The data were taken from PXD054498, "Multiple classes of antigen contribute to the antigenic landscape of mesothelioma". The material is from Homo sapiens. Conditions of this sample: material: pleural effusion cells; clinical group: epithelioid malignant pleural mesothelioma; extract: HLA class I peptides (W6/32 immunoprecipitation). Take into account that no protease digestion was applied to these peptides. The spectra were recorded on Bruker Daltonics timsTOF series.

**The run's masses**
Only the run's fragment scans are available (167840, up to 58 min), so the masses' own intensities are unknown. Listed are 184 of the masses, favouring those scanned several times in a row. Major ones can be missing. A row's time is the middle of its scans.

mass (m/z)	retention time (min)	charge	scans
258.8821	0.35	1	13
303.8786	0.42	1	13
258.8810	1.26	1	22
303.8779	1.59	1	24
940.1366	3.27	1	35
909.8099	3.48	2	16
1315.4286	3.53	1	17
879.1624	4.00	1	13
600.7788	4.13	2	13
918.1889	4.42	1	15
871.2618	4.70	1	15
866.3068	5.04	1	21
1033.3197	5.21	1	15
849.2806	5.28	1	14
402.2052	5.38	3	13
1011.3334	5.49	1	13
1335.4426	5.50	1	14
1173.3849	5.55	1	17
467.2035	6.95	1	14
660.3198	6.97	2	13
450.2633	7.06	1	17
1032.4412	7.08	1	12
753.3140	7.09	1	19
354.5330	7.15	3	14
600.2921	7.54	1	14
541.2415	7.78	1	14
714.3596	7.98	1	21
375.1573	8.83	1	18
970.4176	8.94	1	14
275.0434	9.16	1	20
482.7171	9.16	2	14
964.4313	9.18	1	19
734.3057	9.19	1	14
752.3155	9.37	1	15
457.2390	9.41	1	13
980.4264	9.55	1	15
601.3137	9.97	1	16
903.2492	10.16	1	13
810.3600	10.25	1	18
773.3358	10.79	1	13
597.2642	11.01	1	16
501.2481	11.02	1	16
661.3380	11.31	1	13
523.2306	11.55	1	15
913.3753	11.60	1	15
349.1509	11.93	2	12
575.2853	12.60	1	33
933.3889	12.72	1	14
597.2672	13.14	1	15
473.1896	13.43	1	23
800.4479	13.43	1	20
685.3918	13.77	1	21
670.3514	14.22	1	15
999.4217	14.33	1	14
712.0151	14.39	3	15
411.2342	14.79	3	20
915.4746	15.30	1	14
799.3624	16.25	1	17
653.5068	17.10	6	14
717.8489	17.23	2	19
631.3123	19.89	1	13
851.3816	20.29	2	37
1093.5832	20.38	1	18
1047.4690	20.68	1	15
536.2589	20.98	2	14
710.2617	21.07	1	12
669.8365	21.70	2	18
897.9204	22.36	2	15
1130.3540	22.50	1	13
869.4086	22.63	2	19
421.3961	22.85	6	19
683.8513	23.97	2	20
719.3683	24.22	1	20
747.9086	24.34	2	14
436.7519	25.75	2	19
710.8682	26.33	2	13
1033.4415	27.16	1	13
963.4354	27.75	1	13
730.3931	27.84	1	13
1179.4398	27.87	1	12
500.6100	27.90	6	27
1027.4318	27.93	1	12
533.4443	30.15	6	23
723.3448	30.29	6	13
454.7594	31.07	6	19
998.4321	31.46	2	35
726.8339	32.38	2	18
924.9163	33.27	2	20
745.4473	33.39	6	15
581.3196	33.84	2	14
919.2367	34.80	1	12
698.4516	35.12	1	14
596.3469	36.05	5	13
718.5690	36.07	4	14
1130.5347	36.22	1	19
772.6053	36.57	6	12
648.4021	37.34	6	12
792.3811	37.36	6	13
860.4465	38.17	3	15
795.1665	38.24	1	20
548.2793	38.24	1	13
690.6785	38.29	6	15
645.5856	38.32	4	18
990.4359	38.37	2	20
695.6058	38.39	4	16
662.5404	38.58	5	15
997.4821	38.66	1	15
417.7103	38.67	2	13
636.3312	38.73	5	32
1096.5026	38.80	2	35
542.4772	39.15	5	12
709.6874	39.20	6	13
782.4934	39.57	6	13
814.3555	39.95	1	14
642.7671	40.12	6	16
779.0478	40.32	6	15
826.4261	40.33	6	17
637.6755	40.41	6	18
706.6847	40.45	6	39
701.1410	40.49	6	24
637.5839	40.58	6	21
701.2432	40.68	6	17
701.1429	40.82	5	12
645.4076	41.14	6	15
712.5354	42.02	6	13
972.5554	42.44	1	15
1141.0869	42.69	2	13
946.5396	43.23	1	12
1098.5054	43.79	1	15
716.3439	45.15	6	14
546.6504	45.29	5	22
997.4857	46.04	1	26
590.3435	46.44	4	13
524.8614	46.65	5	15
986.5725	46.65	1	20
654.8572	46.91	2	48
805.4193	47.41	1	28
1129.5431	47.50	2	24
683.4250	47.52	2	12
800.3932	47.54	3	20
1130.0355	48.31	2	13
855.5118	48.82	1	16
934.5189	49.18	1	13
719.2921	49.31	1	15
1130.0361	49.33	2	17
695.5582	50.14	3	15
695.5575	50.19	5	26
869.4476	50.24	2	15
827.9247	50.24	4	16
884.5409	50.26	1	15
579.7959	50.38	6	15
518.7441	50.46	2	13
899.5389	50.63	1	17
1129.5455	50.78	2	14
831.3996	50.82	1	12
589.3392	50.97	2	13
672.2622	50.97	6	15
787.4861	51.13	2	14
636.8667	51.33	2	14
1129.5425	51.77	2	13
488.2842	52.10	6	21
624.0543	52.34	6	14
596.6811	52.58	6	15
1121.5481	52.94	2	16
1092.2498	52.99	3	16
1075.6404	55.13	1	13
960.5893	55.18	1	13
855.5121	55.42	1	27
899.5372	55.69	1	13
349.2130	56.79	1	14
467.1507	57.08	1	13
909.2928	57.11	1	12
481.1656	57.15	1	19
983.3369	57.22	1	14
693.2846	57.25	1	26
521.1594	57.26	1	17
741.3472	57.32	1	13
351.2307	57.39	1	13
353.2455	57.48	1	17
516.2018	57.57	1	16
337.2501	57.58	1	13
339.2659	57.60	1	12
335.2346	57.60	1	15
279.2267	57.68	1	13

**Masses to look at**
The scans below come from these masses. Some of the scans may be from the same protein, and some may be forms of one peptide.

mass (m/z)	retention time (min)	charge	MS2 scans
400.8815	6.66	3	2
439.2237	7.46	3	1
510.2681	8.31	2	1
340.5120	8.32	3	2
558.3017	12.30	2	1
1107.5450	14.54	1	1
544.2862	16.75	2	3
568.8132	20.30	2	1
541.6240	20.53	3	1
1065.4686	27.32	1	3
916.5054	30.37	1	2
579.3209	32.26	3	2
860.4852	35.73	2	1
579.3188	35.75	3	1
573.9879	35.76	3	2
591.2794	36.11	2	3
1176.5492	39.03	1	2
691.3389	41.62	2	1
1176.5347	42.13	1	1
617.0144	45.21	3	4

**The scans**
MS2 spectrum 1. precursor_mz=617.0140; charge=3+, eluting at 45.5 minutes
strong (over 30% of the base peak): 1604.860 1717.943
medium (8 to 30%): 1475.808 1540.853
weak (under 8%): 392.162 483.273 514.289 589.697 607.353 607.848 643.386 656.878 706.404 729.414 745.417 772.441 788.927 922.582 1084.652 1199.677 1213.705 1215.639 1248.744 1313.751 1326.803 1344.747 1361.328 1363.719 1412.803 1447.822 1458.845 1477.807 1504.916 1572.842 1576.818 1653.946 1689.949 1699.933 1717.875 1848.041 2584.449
Ranked matches:
1. MLM[Oxidation]PKKNRIAIYELL, tentative, 60%
2. M[Oxidation]LMPKKNRIAIYELL, doubtful, 35%
Localization is not certain.
Source protein: Small ribosomal subunit protein eS10 (RPS10, P46783)
Fragments explained for the first candidate: b3+ (392.16), y10-H2O++ (607.85), b11++ (656.88), b12-H2O++ (729.41), b6+ (745.42), b10+ (1199.68), b11-CH4SO+ (1248.74), a12+ (1447.82), b12+ (1475.81), b13-CH4SO+ (1540.85), b13+ (1604.86), b14-CH4SO+ (1653.95), a14+ (1689.95), b14-H2O+ (1699.93), b14+ (1717.94)

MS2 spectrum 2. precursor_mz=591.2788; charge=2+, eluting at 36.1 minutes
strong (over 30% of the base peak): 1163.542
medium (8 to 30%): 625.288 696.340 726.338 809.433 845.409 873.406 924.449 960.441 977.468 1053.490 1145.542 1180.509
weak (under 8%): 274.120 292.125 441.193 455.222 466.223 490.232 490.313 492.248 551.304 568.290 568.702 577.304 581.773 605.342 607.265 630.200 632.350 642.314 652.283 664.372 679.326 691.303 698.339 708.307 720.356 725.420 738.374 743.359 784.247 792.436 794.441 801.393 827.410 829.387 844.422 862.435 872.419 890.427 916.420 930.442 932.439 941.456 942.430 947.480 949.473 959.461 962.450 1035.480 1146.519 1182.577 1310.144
Ranked matches:
1. QEDLRTFSW, confident, 99%
Source protein: Ras GTPase-activating protein-binding protein 1 (G3BP1, Q13283)
Peaks accounted for: y2-H2O+ (274.12), y2+ (292.13), RTFS internal (492.25), b5-NH3+ (625.29), b5+ (642.31), y5+ (696.34), b6-NH3+ (726.34), b6+ (743.36), a7+ (862.44), b7-H2O+ (872.42), b7-NH3+ (873.41), b7+ (890.43), y7+ (924.45), a8+ (949.47), b8-NH3+ (960.44), b8+ (977.47), y8-H2O+ (1035.48), y8+ (1053.49)

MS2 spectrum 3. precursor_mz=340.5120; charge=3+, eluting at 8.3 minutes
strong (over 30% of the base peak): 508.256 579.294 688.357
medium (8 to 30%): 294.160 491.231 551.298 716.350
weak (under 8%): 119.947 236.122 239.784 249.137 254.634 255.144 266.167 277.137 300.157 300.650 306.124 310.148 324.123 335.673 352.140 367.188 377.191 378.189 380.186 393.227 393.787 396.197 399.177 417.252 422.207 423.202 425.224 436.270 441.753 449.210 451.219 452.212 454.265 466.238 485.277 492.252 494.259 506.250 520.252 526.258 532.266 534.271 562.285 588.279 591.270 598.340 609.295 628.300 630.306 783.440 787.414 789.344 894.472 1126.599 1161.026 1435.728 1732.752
Ranked matches:
1. RHVDAHATL, confident, 98%
Source protein: Ras GTPase-activating protein-binding protein 1 (G3BP1, Q13283) (or a close relative)
Peaks accounted for: b4++ (254.63), a2+ (266.17), b2-NH3+ (277.14), b2+ (294.16), HAT internal (310.15), DAH internal (324.12), b3+ (393.23), y8-H2O++ (423.20), b4-NH3+ (491.23), y5-H2O+ (494.26), b4+ (508.26), a5+ (551.30), b5-NH3+ (562.29), b5+ (579.29), y6-H2O+ (609.30), a6+ (688.36), b6+ (716.35), b7+ (787.41)

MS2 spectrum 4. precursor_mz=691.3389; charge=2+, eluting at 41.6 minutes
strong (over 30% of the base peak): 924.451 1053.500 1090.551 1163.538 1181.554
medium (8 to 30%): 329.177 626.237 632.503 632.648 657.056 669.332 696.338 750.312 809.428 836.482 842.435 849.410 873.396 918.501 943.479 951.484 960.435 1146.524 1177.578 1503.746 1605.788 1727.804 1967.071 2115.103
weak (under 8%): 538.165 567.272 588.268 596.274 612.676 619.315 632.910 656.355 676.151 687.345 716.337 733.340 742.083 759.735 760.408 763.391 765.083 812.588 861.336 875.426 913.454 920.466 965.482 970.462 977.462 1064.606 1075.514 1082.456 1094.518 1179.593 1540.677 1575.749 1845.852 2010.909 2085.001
Relative to scan 2, this peptide measures about 200.12 Da heavier. The peaks in common include that scan's y5+, y7+ and y8+. Moved by the same mass: that scan's b5+ to 842.44 (b7+ here), b6+ to 943.48 (b8+ here), b7+ to 1090.55 (b9+ here), b8+ to 1177.58 (b10+ here).
Ranked matches:
1. TVQEDLRTFSW, confident, 99%
Source protein: Ras GTPase-activating protein-binding protein 1 (G3BP1, Q13283)
Peaks accounted for: b3+ (329.18), y5+ (696.34), y6+ (809.43), b7+ (842.44), y7+ (924.45), b8+ (943.48), y8+ (1053.50), b9+ (1090.55), y9-H2O+ (1163.54), b10+ (1177.58), y9+ (1181.55)

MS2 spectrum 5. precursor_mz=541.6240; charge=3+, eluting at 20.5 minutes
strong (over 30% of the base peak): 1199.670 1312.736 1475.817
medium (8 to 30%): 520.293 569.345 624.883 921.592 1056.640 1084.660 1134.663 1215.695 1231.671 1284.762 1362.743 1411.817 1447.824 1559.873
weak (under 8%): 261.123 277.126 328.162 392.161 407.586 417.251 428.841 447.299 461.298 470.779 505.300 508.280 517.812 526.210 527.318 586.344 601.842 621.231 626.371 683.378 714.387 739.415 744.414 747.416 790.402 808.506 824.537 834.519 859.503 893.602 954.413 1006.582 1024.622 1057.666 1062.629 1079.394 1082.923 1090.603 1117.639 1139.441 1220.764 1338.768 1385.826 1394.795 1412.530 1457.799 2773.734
Ranked matches:
1. M[Oxidation]LMPKKNRIAIYE, confident, 98%
Source protein: Small ribosomal subunit protein eS10 (RPS10, P46783)
Peaks accounted for: b2+ (261.12), b3-CH4SO+ (328.16), b3+ (392.16), b8++ (508.28), p-CH4SO+++ (520.29), y6-NH3+ (747.42), y8+ (1006.58), y9-NH3+ (1117.64), y9+ (1134.66), b10+ (1199.67), y10+ (1231.67), a11+ (1284.76), b11+ (1312.74), y11+ (1362.74), b12-CH4SO+ (1411.82), a12+ (1447.82), b12-H2O+ (1457.80), b12+ (1475.82)

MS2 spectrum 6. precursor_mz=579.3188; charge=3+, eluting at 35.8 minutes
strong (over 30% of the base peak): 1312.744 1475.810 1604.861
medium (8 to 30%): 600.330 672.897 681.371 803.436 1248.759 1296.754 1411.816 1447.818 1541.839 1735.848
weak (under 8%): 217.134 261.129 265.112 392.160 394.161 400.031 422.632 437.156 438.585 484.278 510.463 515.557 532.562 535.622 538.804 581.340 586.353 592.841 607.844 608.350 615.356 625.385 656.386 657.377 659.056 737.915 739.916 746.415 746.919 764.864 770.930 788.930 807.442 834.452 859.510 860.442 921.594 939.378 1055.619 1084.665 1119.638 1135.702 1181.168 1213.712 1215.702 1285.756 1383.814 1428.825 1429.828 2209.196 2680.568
Compared with scan 5, this peptide measures about 113.08 Da heavier. The peaks in common include scan 5's b3+, b11+ and b12+.
Ranked matches:
1. MLM[Oxidation]PKKNRIAIYEL, tentative, 55%
2. M[Oxidation]LMPKKNRIAIYEL, tentative, 45%
Localization is not certain.
Source protein: Small ribosomal subunit protein eS10 (RPS10, P46783)
Fragments explained for the first candidate: a2+ (217.13), LM[Oxidation] internal (261.13), b3+ (392.16), b10++ (600.33), y10-H2O++ (615.36), y11++ (672.90), y12++ (746.42), y7-H2O+ (859.51), y9+ (1119.64), b11-CH4SO+ (1248.76), b11+ (1312.74), b12-CH4SO+ (1411.82), a12+ (1447.82), b12+ (1475.81), b13+ (1604.86)

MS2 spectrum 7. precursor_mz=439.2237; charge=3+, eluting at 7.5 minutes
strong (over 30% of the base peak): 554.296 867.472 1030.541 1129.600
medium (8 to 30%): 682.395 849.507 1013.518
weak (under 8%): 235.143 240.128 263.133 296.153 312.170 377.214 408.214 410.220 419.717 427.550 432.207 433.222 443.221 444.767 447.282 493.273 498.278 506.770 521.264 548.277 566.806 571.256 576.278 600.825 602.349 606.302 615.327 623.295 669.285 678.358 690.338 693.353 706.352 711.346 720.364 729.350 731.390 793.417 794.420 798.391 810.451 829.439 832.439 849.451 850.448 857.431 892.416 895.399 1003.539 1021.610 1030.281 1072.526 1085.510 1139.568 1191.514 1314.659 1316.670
Ranked matches:
1. DAVYGQKEIHR, confident, 99%
Source protein: Ras GTPase-activating protein-binding protein 1 (G3BP1, Q13283)
Peaks accounted for: VY-CO internal (235.14), VY internal (263.13), y2+ (312.17), p-H2O+++ (433.22), GQKE internal (443.22), y8-H2O++ (506.77), y4+ (554.30), y10++ (600.83), y5+ (682.40), y6-NH3+ (793.42), y6+ (810.45), y7-H2O+ (849.45), y7-NH3+ (850.45), y7+ (867.47), y8-NH3+ (1013.52), y8+ (1030.54), y9+ (1129.60)

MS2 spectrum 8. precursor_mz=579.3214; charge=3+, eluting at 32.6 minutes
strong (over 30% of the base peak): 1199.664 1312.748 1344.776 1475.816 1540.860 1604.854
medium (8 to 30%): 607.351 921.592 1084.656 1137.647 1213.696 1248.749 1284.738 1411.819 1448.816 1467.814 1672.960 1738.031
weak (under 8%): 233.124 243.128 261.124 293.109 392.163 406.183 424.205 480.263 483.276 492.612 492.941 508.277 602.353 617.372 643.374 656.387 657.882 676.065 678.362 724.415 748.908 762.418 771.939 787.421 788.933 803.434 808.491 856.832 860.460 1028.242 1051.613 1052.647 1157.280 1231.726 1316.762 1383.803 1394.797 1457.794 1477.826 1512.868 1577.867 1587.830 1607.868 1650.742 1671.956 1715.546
Relative to scan 5, the neutral mass is about 113.09 Da heavier. Recurring here: that scan's b2+, b3+, b8++, b10+, b11+ and b12+. Moved by the same mass: that scan's y10+ to 1344.78 (y11+ here).
Ranked matches:
1. M[Oxidation]LMPKKNRIAIYEL, fairly confident, 90%
2. MLM[Oxidation]PKKNRIAIYEL, doubtful, 5%
Localization is not certain.
Source protein: Small ribosomal subunit protein eS10 (RPS10, P46783)
Fragments explained for the first candidate: y2-H2O+ (243.13), b2+ (261.12), YE internal (293.11), b3+ (392.16), y3+ (424.21), y12+++ (492.61), y12+++ isotope (492.94), b8++ (508.28), b10+ (1199.66), b11-CH4SO+ (1248.75), a11+ (1284.74), b11+ (1312.75), y11+ (1344.78), b12-CH4SO+ (1411.82), b12-H2O+ (1457.79), b12+ (1475.82), b13-CH4SO+ (1540.86), b13-NH3+ (1587.83), b13+ (1604.85)

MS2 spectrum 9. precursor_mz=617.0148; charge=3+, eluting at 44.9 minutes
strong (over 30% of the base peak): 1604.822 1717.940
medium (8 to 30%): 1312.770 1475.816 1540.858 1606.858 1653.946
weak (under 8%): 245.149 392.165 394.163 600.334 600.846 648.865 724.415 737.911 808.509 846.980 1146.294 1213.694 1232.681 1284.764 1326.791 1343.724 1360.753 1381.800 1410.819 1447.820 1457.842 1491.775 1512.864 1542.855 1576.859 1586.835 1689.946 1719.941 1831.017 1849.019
Relative to scan 8, the neutral mass is about 113.08 Da heavier. The peaks in common include scan 8's b3+, b11+, b12+ and b13+. Moved by the same mass: that scan's y11+ to 1457.84 (y12+ here).
Ranked matches:
1. MLM[Oxidation]PKKNRIAIYELL, tentative, 50%
2. M[Oxidation]LMPKKNRIAIYELL, doubtful, 35%
Localization is not certain.
Source protein: Small ribosomal subunit protein eS10 (RPS10, P46783)
Fragments explained for the first candidate: b3+ (392.17), b10++ (600.33), b10++ isotope (600.85), y10+ (1232.68), a11+ (1284.76), b11+ (1312.77), a12+ (1447.82), y12+ (1457.84), b12+ (1475.82), b13-CH4SO+ (1540.86), a13+ (1576.86), b13-H2O+ (1586.84), b13+ (1604.82), b14-CH4SO+ (1653.95), a14+ (1689.95), b14+ (1717.94), p+ (1849.02)

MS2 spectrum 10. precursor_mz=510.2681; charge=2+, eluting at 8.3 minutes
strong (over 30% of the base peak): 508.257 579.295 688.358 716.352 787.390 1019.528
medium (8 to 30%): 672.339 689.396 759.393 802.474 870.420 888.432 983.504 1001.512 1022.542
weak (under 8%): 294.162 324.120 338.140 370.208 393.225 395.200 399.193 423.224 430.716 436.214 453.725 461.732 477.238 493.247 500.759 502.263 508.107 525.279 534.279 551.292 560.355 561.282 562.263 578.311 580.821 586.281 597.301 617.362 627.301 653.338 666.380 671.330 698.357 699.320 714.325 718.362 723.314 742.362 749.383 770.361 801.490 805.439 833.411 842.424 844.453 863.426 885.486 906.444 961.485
The same neutral mass as scan 3, at another charge and at about the same time. Shared peaks include scan 3's b2+, b3+, b4+, b5+ and b6+.
Ranked matches:
1. RHVDAHATL, confident, 99%
Source protein: Ras GTPase-activating protein-binding protein 1 (G3BP1, Q13283) (or a close relative)
Peaks accounted for: b2+ (294.16), b3+ (393.23), y4-H2O+ (423.22), b8-NH3++ (436.21), b4+ (508.26), a5+ (551.29), b5-H2O+ (561.28), b5-NH3+ (562.26), b5+ (579.30), y6+ (627.30), a6+ (688.36), b6-NH3+ (699.32), b6+ (716.35), a7+ (759.39), b7-NH3+ (770.36), b7+ (787.39), y8+ (863.43), b8-H2O+ (870.42), b8+ (888.43), p+ (1019.53)

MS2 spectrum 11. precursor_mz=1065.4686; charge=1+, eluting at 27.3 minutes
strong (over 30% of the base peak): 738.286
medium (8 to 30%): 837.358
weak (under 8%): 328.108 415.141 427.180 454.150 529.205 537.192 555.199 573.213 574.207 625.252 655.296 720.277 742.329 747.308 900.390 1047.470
Ranked matches:
1. EVVPDDSGTF, confident, 99%
Source protein: Ras GTPase-activating protein-binding protein 1 (G3BP1, Q13283)
Peaks accounted for: PDD internal (328.11), PDDS internal (415.14), VPDD internal (427.18), PDDSGT internal (573.21), PDDSGT internal isotope (574.21), b6+ (655.30), y7-H2O+ (720.28), y7+ (738.29), b7+ (742.33), y8+ (837.36), b9+ (900.39), p-H2O+ (1047.47)

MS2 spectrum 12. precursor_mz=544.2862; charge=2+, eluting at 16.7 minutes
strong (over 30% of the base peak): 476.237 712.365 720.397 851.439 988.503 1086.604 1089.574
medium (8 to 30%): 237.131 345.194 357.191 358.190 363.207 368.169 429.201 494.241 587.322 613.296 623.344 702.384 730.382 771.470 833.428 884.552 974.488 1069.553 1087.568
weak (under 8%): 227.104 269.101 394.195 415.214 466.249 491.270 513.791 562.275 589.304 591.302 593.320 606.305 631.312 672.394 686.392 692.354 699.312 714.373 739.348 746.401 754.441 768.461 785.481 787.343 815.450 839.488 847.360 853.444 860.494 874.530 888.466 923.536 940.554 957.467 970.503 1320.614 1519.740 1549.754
Ranked matches:
1. VHMPKHPEL, confident, 99%
Source protein: Small ribosomal subunit protein eS10 (RPS10, P46783) (or a close relative)
Peaks accounted for: PE internal (227.10), b2+ (237.13), HM internal (269.10), b6-NH3++ (357.19), y3+ (358.19), PKH internal (363.21), b3+ (368.17), PKHPE internal (589.30), b5+ (593.32), y5-NH3+ (606.31), y5+ (623.34), y6-H2O+ (702.38), b6-H2O+ (712.37), y6+ (720.40), b6+ (730.38), y7-H2O+ (833.43), y7+ (851.44), y8-H2O+ (970.50), y8+ (988.50), p+ (1087.57)

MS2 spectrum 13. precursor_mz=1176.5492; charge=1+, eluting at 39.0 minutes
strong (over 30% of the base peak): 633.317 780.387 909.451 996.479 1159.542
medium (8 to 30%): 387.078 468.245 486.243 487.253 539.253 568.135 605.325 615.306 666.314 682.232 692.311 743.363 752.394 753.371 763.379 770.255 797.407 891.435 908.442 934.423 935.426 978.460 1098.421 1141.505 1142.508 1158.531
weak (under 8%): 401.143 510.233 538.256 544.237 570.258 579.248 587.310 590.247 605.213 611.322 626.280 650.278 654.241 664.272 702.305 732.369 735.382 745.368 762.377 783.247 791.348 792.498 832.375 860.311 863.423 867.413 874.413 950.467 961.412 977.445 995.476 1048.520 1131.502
Ranked matches:
1. ELKDFFQSY, confident, 99%
Source protein: Ras GTPase-activating protein-binding protein 1 (G3BP1, Q13283)
Peaks accounted for: b4-H2O+ (468.25), FFQS internal (510.23), KDFF internal (538.26), y4+ (544.24), a5+ (605.33), b5-H2O+ (615.31), b5+ (633.32), a6+ (752.39), b6-H2O+ (762.38), b6+ (780.39), b7+ (908.44), y7+ (934.42), b8-NH3+ (978.46), b8+ (995.48), p-H2O+ (1158.53)

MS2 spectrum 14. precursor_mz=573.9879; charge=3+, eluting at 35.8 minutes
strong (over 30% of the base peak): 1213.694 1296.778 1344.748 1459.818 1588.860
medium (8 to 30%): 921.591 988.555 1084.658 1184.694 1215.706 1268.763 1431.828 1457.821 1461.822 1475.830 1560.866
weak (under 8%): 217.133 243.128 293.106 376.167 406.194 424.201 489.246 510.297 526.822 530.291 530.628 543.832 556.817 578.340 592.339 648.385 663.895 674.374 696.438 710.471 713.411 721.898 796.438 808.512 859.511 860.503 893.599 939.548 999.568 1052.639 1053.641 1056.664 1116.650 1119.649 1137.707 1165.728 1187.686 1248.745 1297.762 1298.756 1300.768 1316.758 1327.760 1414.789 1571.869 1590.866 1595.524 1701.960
Against scan 8, this peptide measures about 16.00 Da lighter. Recurring here: scan 8's y3+ and y11+. Shifted by that mass: that scan's b3+ to 376.17, b12+ to 1459.82, b13+ to 1588.86.
Ranked matches:
1. MLMPKKNRIAIYEL, confident, 99%
Source protein: Small ribosomal subunit protein eS10 (RPS10, P46783)
Peaks accounted for: a2+ (217.13), y2-H2O+ (243.13), YE internal (293.11), b3+ (376.17), y3-H2O+ (406.19), y3+ (424.20), b9++ (556.82), b10++ (592.34), y11-H2O++ (663.90), b12-NH3++ (721.90), y7-H2O+ (859.51), y7-NH3+ (860.50), b8+ (999.57), y9+ (1119.65), a11+ (1268.76), b11+ (1296.78), b11+ isotope (1297.76), y11-NH3+ (1327.76), y11+ (1344.75), a12+ (1431.83), y12-H2O+ (1457.82), b12+ (1459.82), y12+ (1475.83), a13+ (1560.87), b13-NH3+ (1571.87), b13+ (1588.86)

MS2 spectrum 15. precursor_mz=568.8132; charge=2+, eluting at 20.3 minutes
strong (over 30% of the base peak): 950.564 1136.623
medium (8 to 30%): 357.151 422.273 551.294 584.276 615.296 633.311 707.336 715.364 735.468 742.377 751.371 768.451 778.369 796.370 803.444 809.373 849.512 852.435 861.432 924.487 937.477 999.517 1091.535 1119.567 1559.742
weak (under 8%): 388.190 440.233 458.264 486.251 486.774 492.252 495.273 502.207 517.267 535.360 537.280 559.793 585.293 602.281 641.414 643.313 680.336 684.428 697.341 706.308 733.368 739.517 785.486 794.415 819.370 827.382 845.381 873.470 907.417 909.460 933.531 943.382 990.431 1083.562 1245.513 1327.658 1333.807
Ranked matches:
1. GETNSLIKKF, confident, 99%
Source protein: Toll-like receptor 2 (TLR2, O60603)
Peaks accounted for: y3+ (422.27), y4+ (535.36), p-H2O++ (559.79), b6-H2O+ (584.28), b6+ (602.28), b7-H2O+ (697.34), b7+ (715.36), y6+ (735.47), y7+ (849.51), y8-NH3+ (933.53), y8+ (950.56), p+ (1136.62)

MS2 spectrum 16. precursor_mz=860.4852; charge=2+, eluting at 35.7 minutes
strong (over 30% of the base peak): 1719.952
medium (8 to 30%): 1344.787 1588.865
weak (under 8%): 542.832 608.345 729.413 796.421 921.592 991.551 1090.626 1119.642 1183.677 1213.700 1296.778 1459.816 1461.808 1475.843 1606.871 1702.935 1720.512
The same neutral mass as scan 14, in a different charge state and at about the same time. Recurring here: that scan's b11+, b12+, b13+, y9+ and y12+.
Ranked matches:
1. MLMPKKNRIAIYEL, confident, 98%
Source protein: Small ribosomal subunit protein eS10 (RPS10, P46783)
Peaks accounted for: y5+ (608.35), b6+ (729.41), y8+ (991.55), y9+ (1119.64), b10+ (1183.68), b11+ (1296.78), y11+ (1344.79), b12+ (1459.82), y12+ (1475.84), b13+ (1588.87), p+ (1719.95)

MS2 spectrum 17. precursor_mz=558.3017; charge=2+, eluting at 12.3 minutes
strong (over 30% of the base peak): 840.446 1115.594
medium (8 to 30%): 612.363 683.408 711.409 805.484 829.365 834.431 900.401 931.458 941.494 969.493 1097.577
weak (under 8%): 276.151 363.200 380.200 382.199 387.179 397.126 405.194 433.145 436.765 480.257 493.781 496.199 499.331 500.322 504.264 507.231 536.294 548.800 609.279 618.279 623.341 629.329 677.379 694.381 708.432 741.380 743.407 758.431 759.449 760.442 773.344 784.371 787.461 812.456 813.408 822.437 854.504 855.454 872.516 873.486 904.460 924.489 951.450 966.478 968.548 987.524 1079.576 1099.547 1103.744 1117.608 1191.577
Ranked matches:
1. EVRLNVEEK, confident, 99%
Source protein: Ras GTPase-activating protein-binding protein 1 (G3BP1, Q13283) (or a close relative)
Peaks accounted for: y2+ (276.15), y3-H2O+ (387.18), y3+ (405.19), y8++ (493.78), y4+ (504.26), a6+ (683.41), b6-NH3+ (694.38), b6+ (711.41), a7+ (812.46), b7-H2O+ (822.44), b7+ (840.45), a8+ (941.49), y8-H2O+ (968.55), b8+ (969.49), p+ (1115.59)

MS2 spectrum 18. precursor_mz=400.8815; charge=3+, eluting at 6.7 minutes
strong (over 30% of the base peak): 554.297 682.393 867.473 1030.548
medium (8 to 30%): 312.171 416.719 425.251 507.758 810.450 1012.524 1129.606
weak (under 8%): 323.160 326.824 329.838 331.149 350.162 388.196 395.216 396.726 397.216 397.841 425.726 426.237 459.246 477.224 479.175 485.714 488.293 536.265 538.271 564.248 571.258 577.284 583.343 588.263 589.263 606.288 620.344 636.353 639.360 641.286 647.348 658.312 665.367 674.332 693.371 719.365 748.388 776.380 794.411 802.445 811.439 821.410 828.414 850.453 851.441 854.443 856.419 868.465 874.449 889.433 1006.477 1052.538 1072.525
Relative to scan 7, this peptide measures about 115.03 Da lighter. Recurring here: that scan's y2+, y4+, y5+, y6+, y7+, y8+ and y9+.
Ranked matches:
1. AVYGQKEIHR, confident, 99%
Source protein: Ras GTPase-activating protein-binding protein 1 (G3BP1, Q13283)
Peaks accounted for: y2+ (312.17), p-NH3+++ (395.22), y6-H2O++ (396.73), y6-NH3++ (397.22), y3+ (425.25), y7-NH3++ (425.73), y4+ (554.30), b6+ (647.35), y5-NH3+ (665.37), y5+ (682.39), a7+ (748.39), b7+ (776.38), y6+ (810.45), y7-NH3+ (850.45), y7+ (867.47), y7+ isotope (868.47), y8-H2O+ (1012.52), y8+ (1030.55), y9+ (1129.61)

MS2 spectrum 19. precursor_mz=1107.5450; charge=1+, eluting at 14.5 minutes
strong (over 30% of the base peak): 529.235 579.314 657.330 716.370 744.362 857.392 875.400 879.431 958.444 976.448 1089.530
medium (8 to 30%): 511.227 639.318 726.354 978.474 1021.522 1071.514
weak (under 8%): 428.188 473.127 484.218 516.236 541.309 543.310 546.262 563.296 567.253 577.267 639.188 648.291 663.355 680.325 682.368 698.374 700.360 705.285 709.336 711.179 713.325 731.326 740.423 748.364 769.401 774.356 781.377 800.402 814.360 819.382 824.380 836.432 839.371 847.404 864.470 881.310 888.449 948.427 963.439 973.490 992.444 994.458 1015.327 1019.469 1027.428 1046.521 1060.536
Ranked matches:
1. EVYHKSMTL, confident, 99%
Source protein: Proteasome subunit alpha type-5 (PSMA5, P28066)
Peaks accounted for: b4-H2O+ (511.23), b4+ (529.24), y5+ (579.31), b5-H2O+ (639.32), b5+ (657.33), y6+ (716.37), b6-H2O+ (726.35), b6+ (744.36), a7+ (847.40), b7-H2O+ (857.39), b7+ (875.40), y7+ (879.43), b8-H2O+ (958.44), b8+ (976.45), p-H2O+ (1089.53)

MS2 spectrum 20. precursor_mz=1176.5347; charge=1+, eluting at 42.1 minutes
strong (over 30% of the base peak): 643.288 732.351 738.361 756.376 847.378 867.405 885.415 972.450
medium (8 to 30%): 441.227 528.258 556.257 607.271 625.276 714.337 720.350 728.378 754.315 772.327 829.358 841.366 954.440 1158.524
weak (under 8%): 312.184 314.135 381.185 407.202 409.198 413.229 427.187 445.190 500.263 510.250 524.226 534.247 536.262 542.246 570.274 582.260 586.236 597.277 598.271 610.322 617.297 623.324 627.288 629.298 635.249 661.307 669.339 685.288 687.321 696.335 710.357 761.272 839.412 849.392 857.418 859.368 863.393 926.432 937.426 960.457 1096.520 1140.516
Ranked matches:
1. ESIDPTLESW, confident, 99%
Source protein: Zinc finger FYVE domain-containing protein 26 (ZFYVE26, Q68DK2)
Peaks accounted for: DPT internal (314.14), PTLE internal (441.23), b4+ (445.19), b5-H2O+ (524.23), PTLES internal (528.26), y4+ (534.25), b5+ (542.25), y5-H2O+ (617.30), b6-H2O+ (625.28), b6+ (643.29), y6-H2O+ (714.34), a7+ (728.38), y6+ (732.35), b7-H2O+ (738.36), b7+ (756.38), y7-H2O+ (829.36), y7+ (847.38), a8+ (857.42), b8-H2O+ (867.41), b8+ (885.42), b9-H2O+ (954.44), y8+ (960.46), b9+ (972.45), p-H2O+ (1158.52)

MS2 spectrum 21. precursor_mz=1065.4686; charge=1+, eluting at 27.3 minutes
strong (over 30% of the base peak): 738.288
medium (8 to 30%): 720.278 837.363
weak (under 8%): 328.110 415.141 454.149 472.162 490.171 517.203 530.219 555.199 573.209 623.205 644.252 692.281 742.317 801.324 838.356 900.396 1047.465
Same precursor as scan 11 and at about the same time. Recurring here: that scan's b7+, b9+, y7+ and y8+.
Ranked matches:
1. EVVPDDSGTF, fairly confident, 90%
Source protein: Ras GTPase-activating protein-binding protein 1 (G3BP1, Q13283)
Peaks accounted for: PDD internal (328.11), PDDS internal (415.14), PDDSG internal (472.16), PDDSGT internal (573.21), y7-H2O+ (720.28), y7+ (738.29), b7+ (742.32), y8+ (837.36), y8+ isotope (838.36), b9+ (900.40), p-H2O+ (1047.47)

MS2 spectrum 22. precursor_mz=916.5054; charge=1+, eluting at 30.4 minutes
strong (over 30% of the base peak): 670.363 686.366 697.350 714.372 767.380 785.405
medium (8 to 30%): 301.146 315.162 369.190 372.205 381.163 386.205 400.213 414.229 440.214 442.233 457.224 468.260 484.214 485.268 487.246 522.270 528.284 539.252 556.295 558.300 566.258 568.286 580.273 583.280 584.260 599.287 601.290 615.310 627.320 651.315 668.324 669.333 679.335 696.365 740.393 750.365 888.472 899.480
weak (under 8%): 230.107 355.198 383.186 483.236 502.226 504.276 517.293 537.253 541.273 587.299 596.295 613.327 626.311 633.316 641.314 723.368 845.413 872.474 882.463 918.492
Ranked matches:
1. TQAVSNLAL, confident, 98%
Source protein: Proteasome subunit alpha type-5 (PSMA5, P28066)
Peaks accounted for: b2+ (230.11), b3+ (301.15), SNL internal (315.16), b4-NH3+ (383.19), QAVS internal (386.21), b4+ (400.21), VSNL internal (414.23), b5+ (487.25), y5+ (517.29), b6-H2O+ (583.28), b6-NH3+ (584.26), b6+ (601.29), y7-NH3+ (670.36), a7+ (686.37), b7-H2O+ (696.37), b7-NH3+ (697.35), b7+ (714.37), b8-H2O+ (767.38), b8+ (785.41), p-NH3+ (899.48)

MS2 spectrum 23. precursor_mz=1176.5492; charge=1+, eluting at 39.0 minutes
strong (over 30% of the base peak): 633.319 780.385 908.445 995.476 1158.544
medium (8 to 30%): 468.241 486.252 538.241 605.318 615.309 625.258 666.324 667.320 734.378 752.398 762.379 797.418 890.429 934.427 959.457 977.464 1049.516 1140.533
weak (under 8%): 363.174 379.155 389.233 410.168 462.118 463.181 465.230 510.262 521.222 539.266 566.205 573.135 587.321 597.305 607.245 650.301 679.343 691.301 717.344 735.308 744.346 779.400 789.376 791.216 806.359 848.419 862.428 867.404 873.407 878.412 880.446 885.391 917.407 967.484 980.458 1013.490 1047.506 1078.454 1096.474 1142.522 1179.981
Same precursor as scan 13 and at about the same time. Recurring here: scan 13's b5+, b6+, b7+, b8+ and y7+.
Ranked matches:
1. ELKDFFQSY, confident, 99%
Source protein: Ras GTPase-activating protein-binding protein 1 (G3BP1, Q13283)
Peaks accounted for: y3-H2O+ (379.16), DFF internal (410.17), b4-H2O+ (468.24), b4+ (486.25), a5+ (605.32), b5-H2O+ (615.31), b5+ (633.32), y5+ (691.30), a6+ (752.40), b6-H2O+ (762.38), b6+ (780.39), a7+ (880.45), b7-H2O+ (890.43), b7+ (908.45), y7+ (934.43), a8+ (967.48), b8-H2O+ (977.46), b8+ (995.48), y8+ (1047.51), p-H2O+ (1158.54)

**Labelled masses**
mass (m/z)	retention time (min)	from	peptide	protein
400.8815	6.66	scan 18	AVYGQKEIHR	G3BP1
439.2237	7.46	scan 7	DAVYGQKEIHR	G3BP1
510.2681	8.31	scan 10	RHVDAHATL	G3BP1 (or a close relative)
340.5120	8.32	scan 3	RHVDAHATL	G3BP1 (or a close relative)
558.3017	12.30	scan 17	EVRLNVEEK	G3BP1 (or a close relative)
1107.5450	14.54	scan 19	EVYHKSMTL	PSMA5
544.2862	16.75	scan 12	VHMPKHPEL	RPS10 (or a close relative)
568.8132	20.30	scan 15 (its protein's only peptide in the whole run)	GETNSLIKKF	TLR2 (rests on one peptide)
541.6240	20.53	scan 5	M[Oxidation]LMPKKNRIAIYE	RPS10
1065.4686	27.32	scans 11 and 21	EVVPDDSGTF	G3BP1
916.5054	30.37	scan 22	TQAVSNLAL	PSMA5
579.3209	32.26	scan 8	M[Oxidation]LMPKKNRIAIYEL (site uncertain)	RPS10
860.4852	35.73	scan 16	MLMPKKNRIAIYEL	RPS10
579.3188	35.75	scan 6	MLM[Oxidation]PKKNRIAIYEL (site uncertain)	RPS10
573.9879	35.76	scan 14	MLMPKKNRIAIYEL	RPS10
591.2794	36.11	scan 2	QEDLRTFSW	G3BP1
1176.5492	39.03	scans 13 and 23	ELKDFFQSY	G3BP1
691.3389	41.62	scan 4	TVQEDLRTFSW	G3BP1
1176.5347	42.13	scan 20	ESIDPTLESW	ZFYVE26
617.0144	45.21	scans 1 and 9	MLM[Oxidation]PKKNRIAIYELL (site uncertain)	RPS10

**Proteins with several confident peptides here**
- Scans 1, 5, 6, 8, 9, 12, 14 and 16: 4 peptides of Small ribosomal subunit protein eS10 (RPS10, P46783). These scans cover residues 1-15 and 27-35 of its 165 residues. 1 of the peptides could also come from a close relative.
- Scans 2, 3, 4, 7, 10, 11, 13, 17, 18, 21 and 23: 8 peptides of Ras GTPase-activating protein-binding protein 1 (G3BP1, Q13283). These scans cover residues 53-63, 78-86, 164-173, 241-251, 355-363 and 405-413 of its 466 residues. 2 of the peptides could also come from a close relative.
- Scans 19 and 22: 2 peptides of Proteasome subunit alpha type-5 (PSMA5, P28066). These scans cover residues 113-121 and 183-191 of its 241 residues.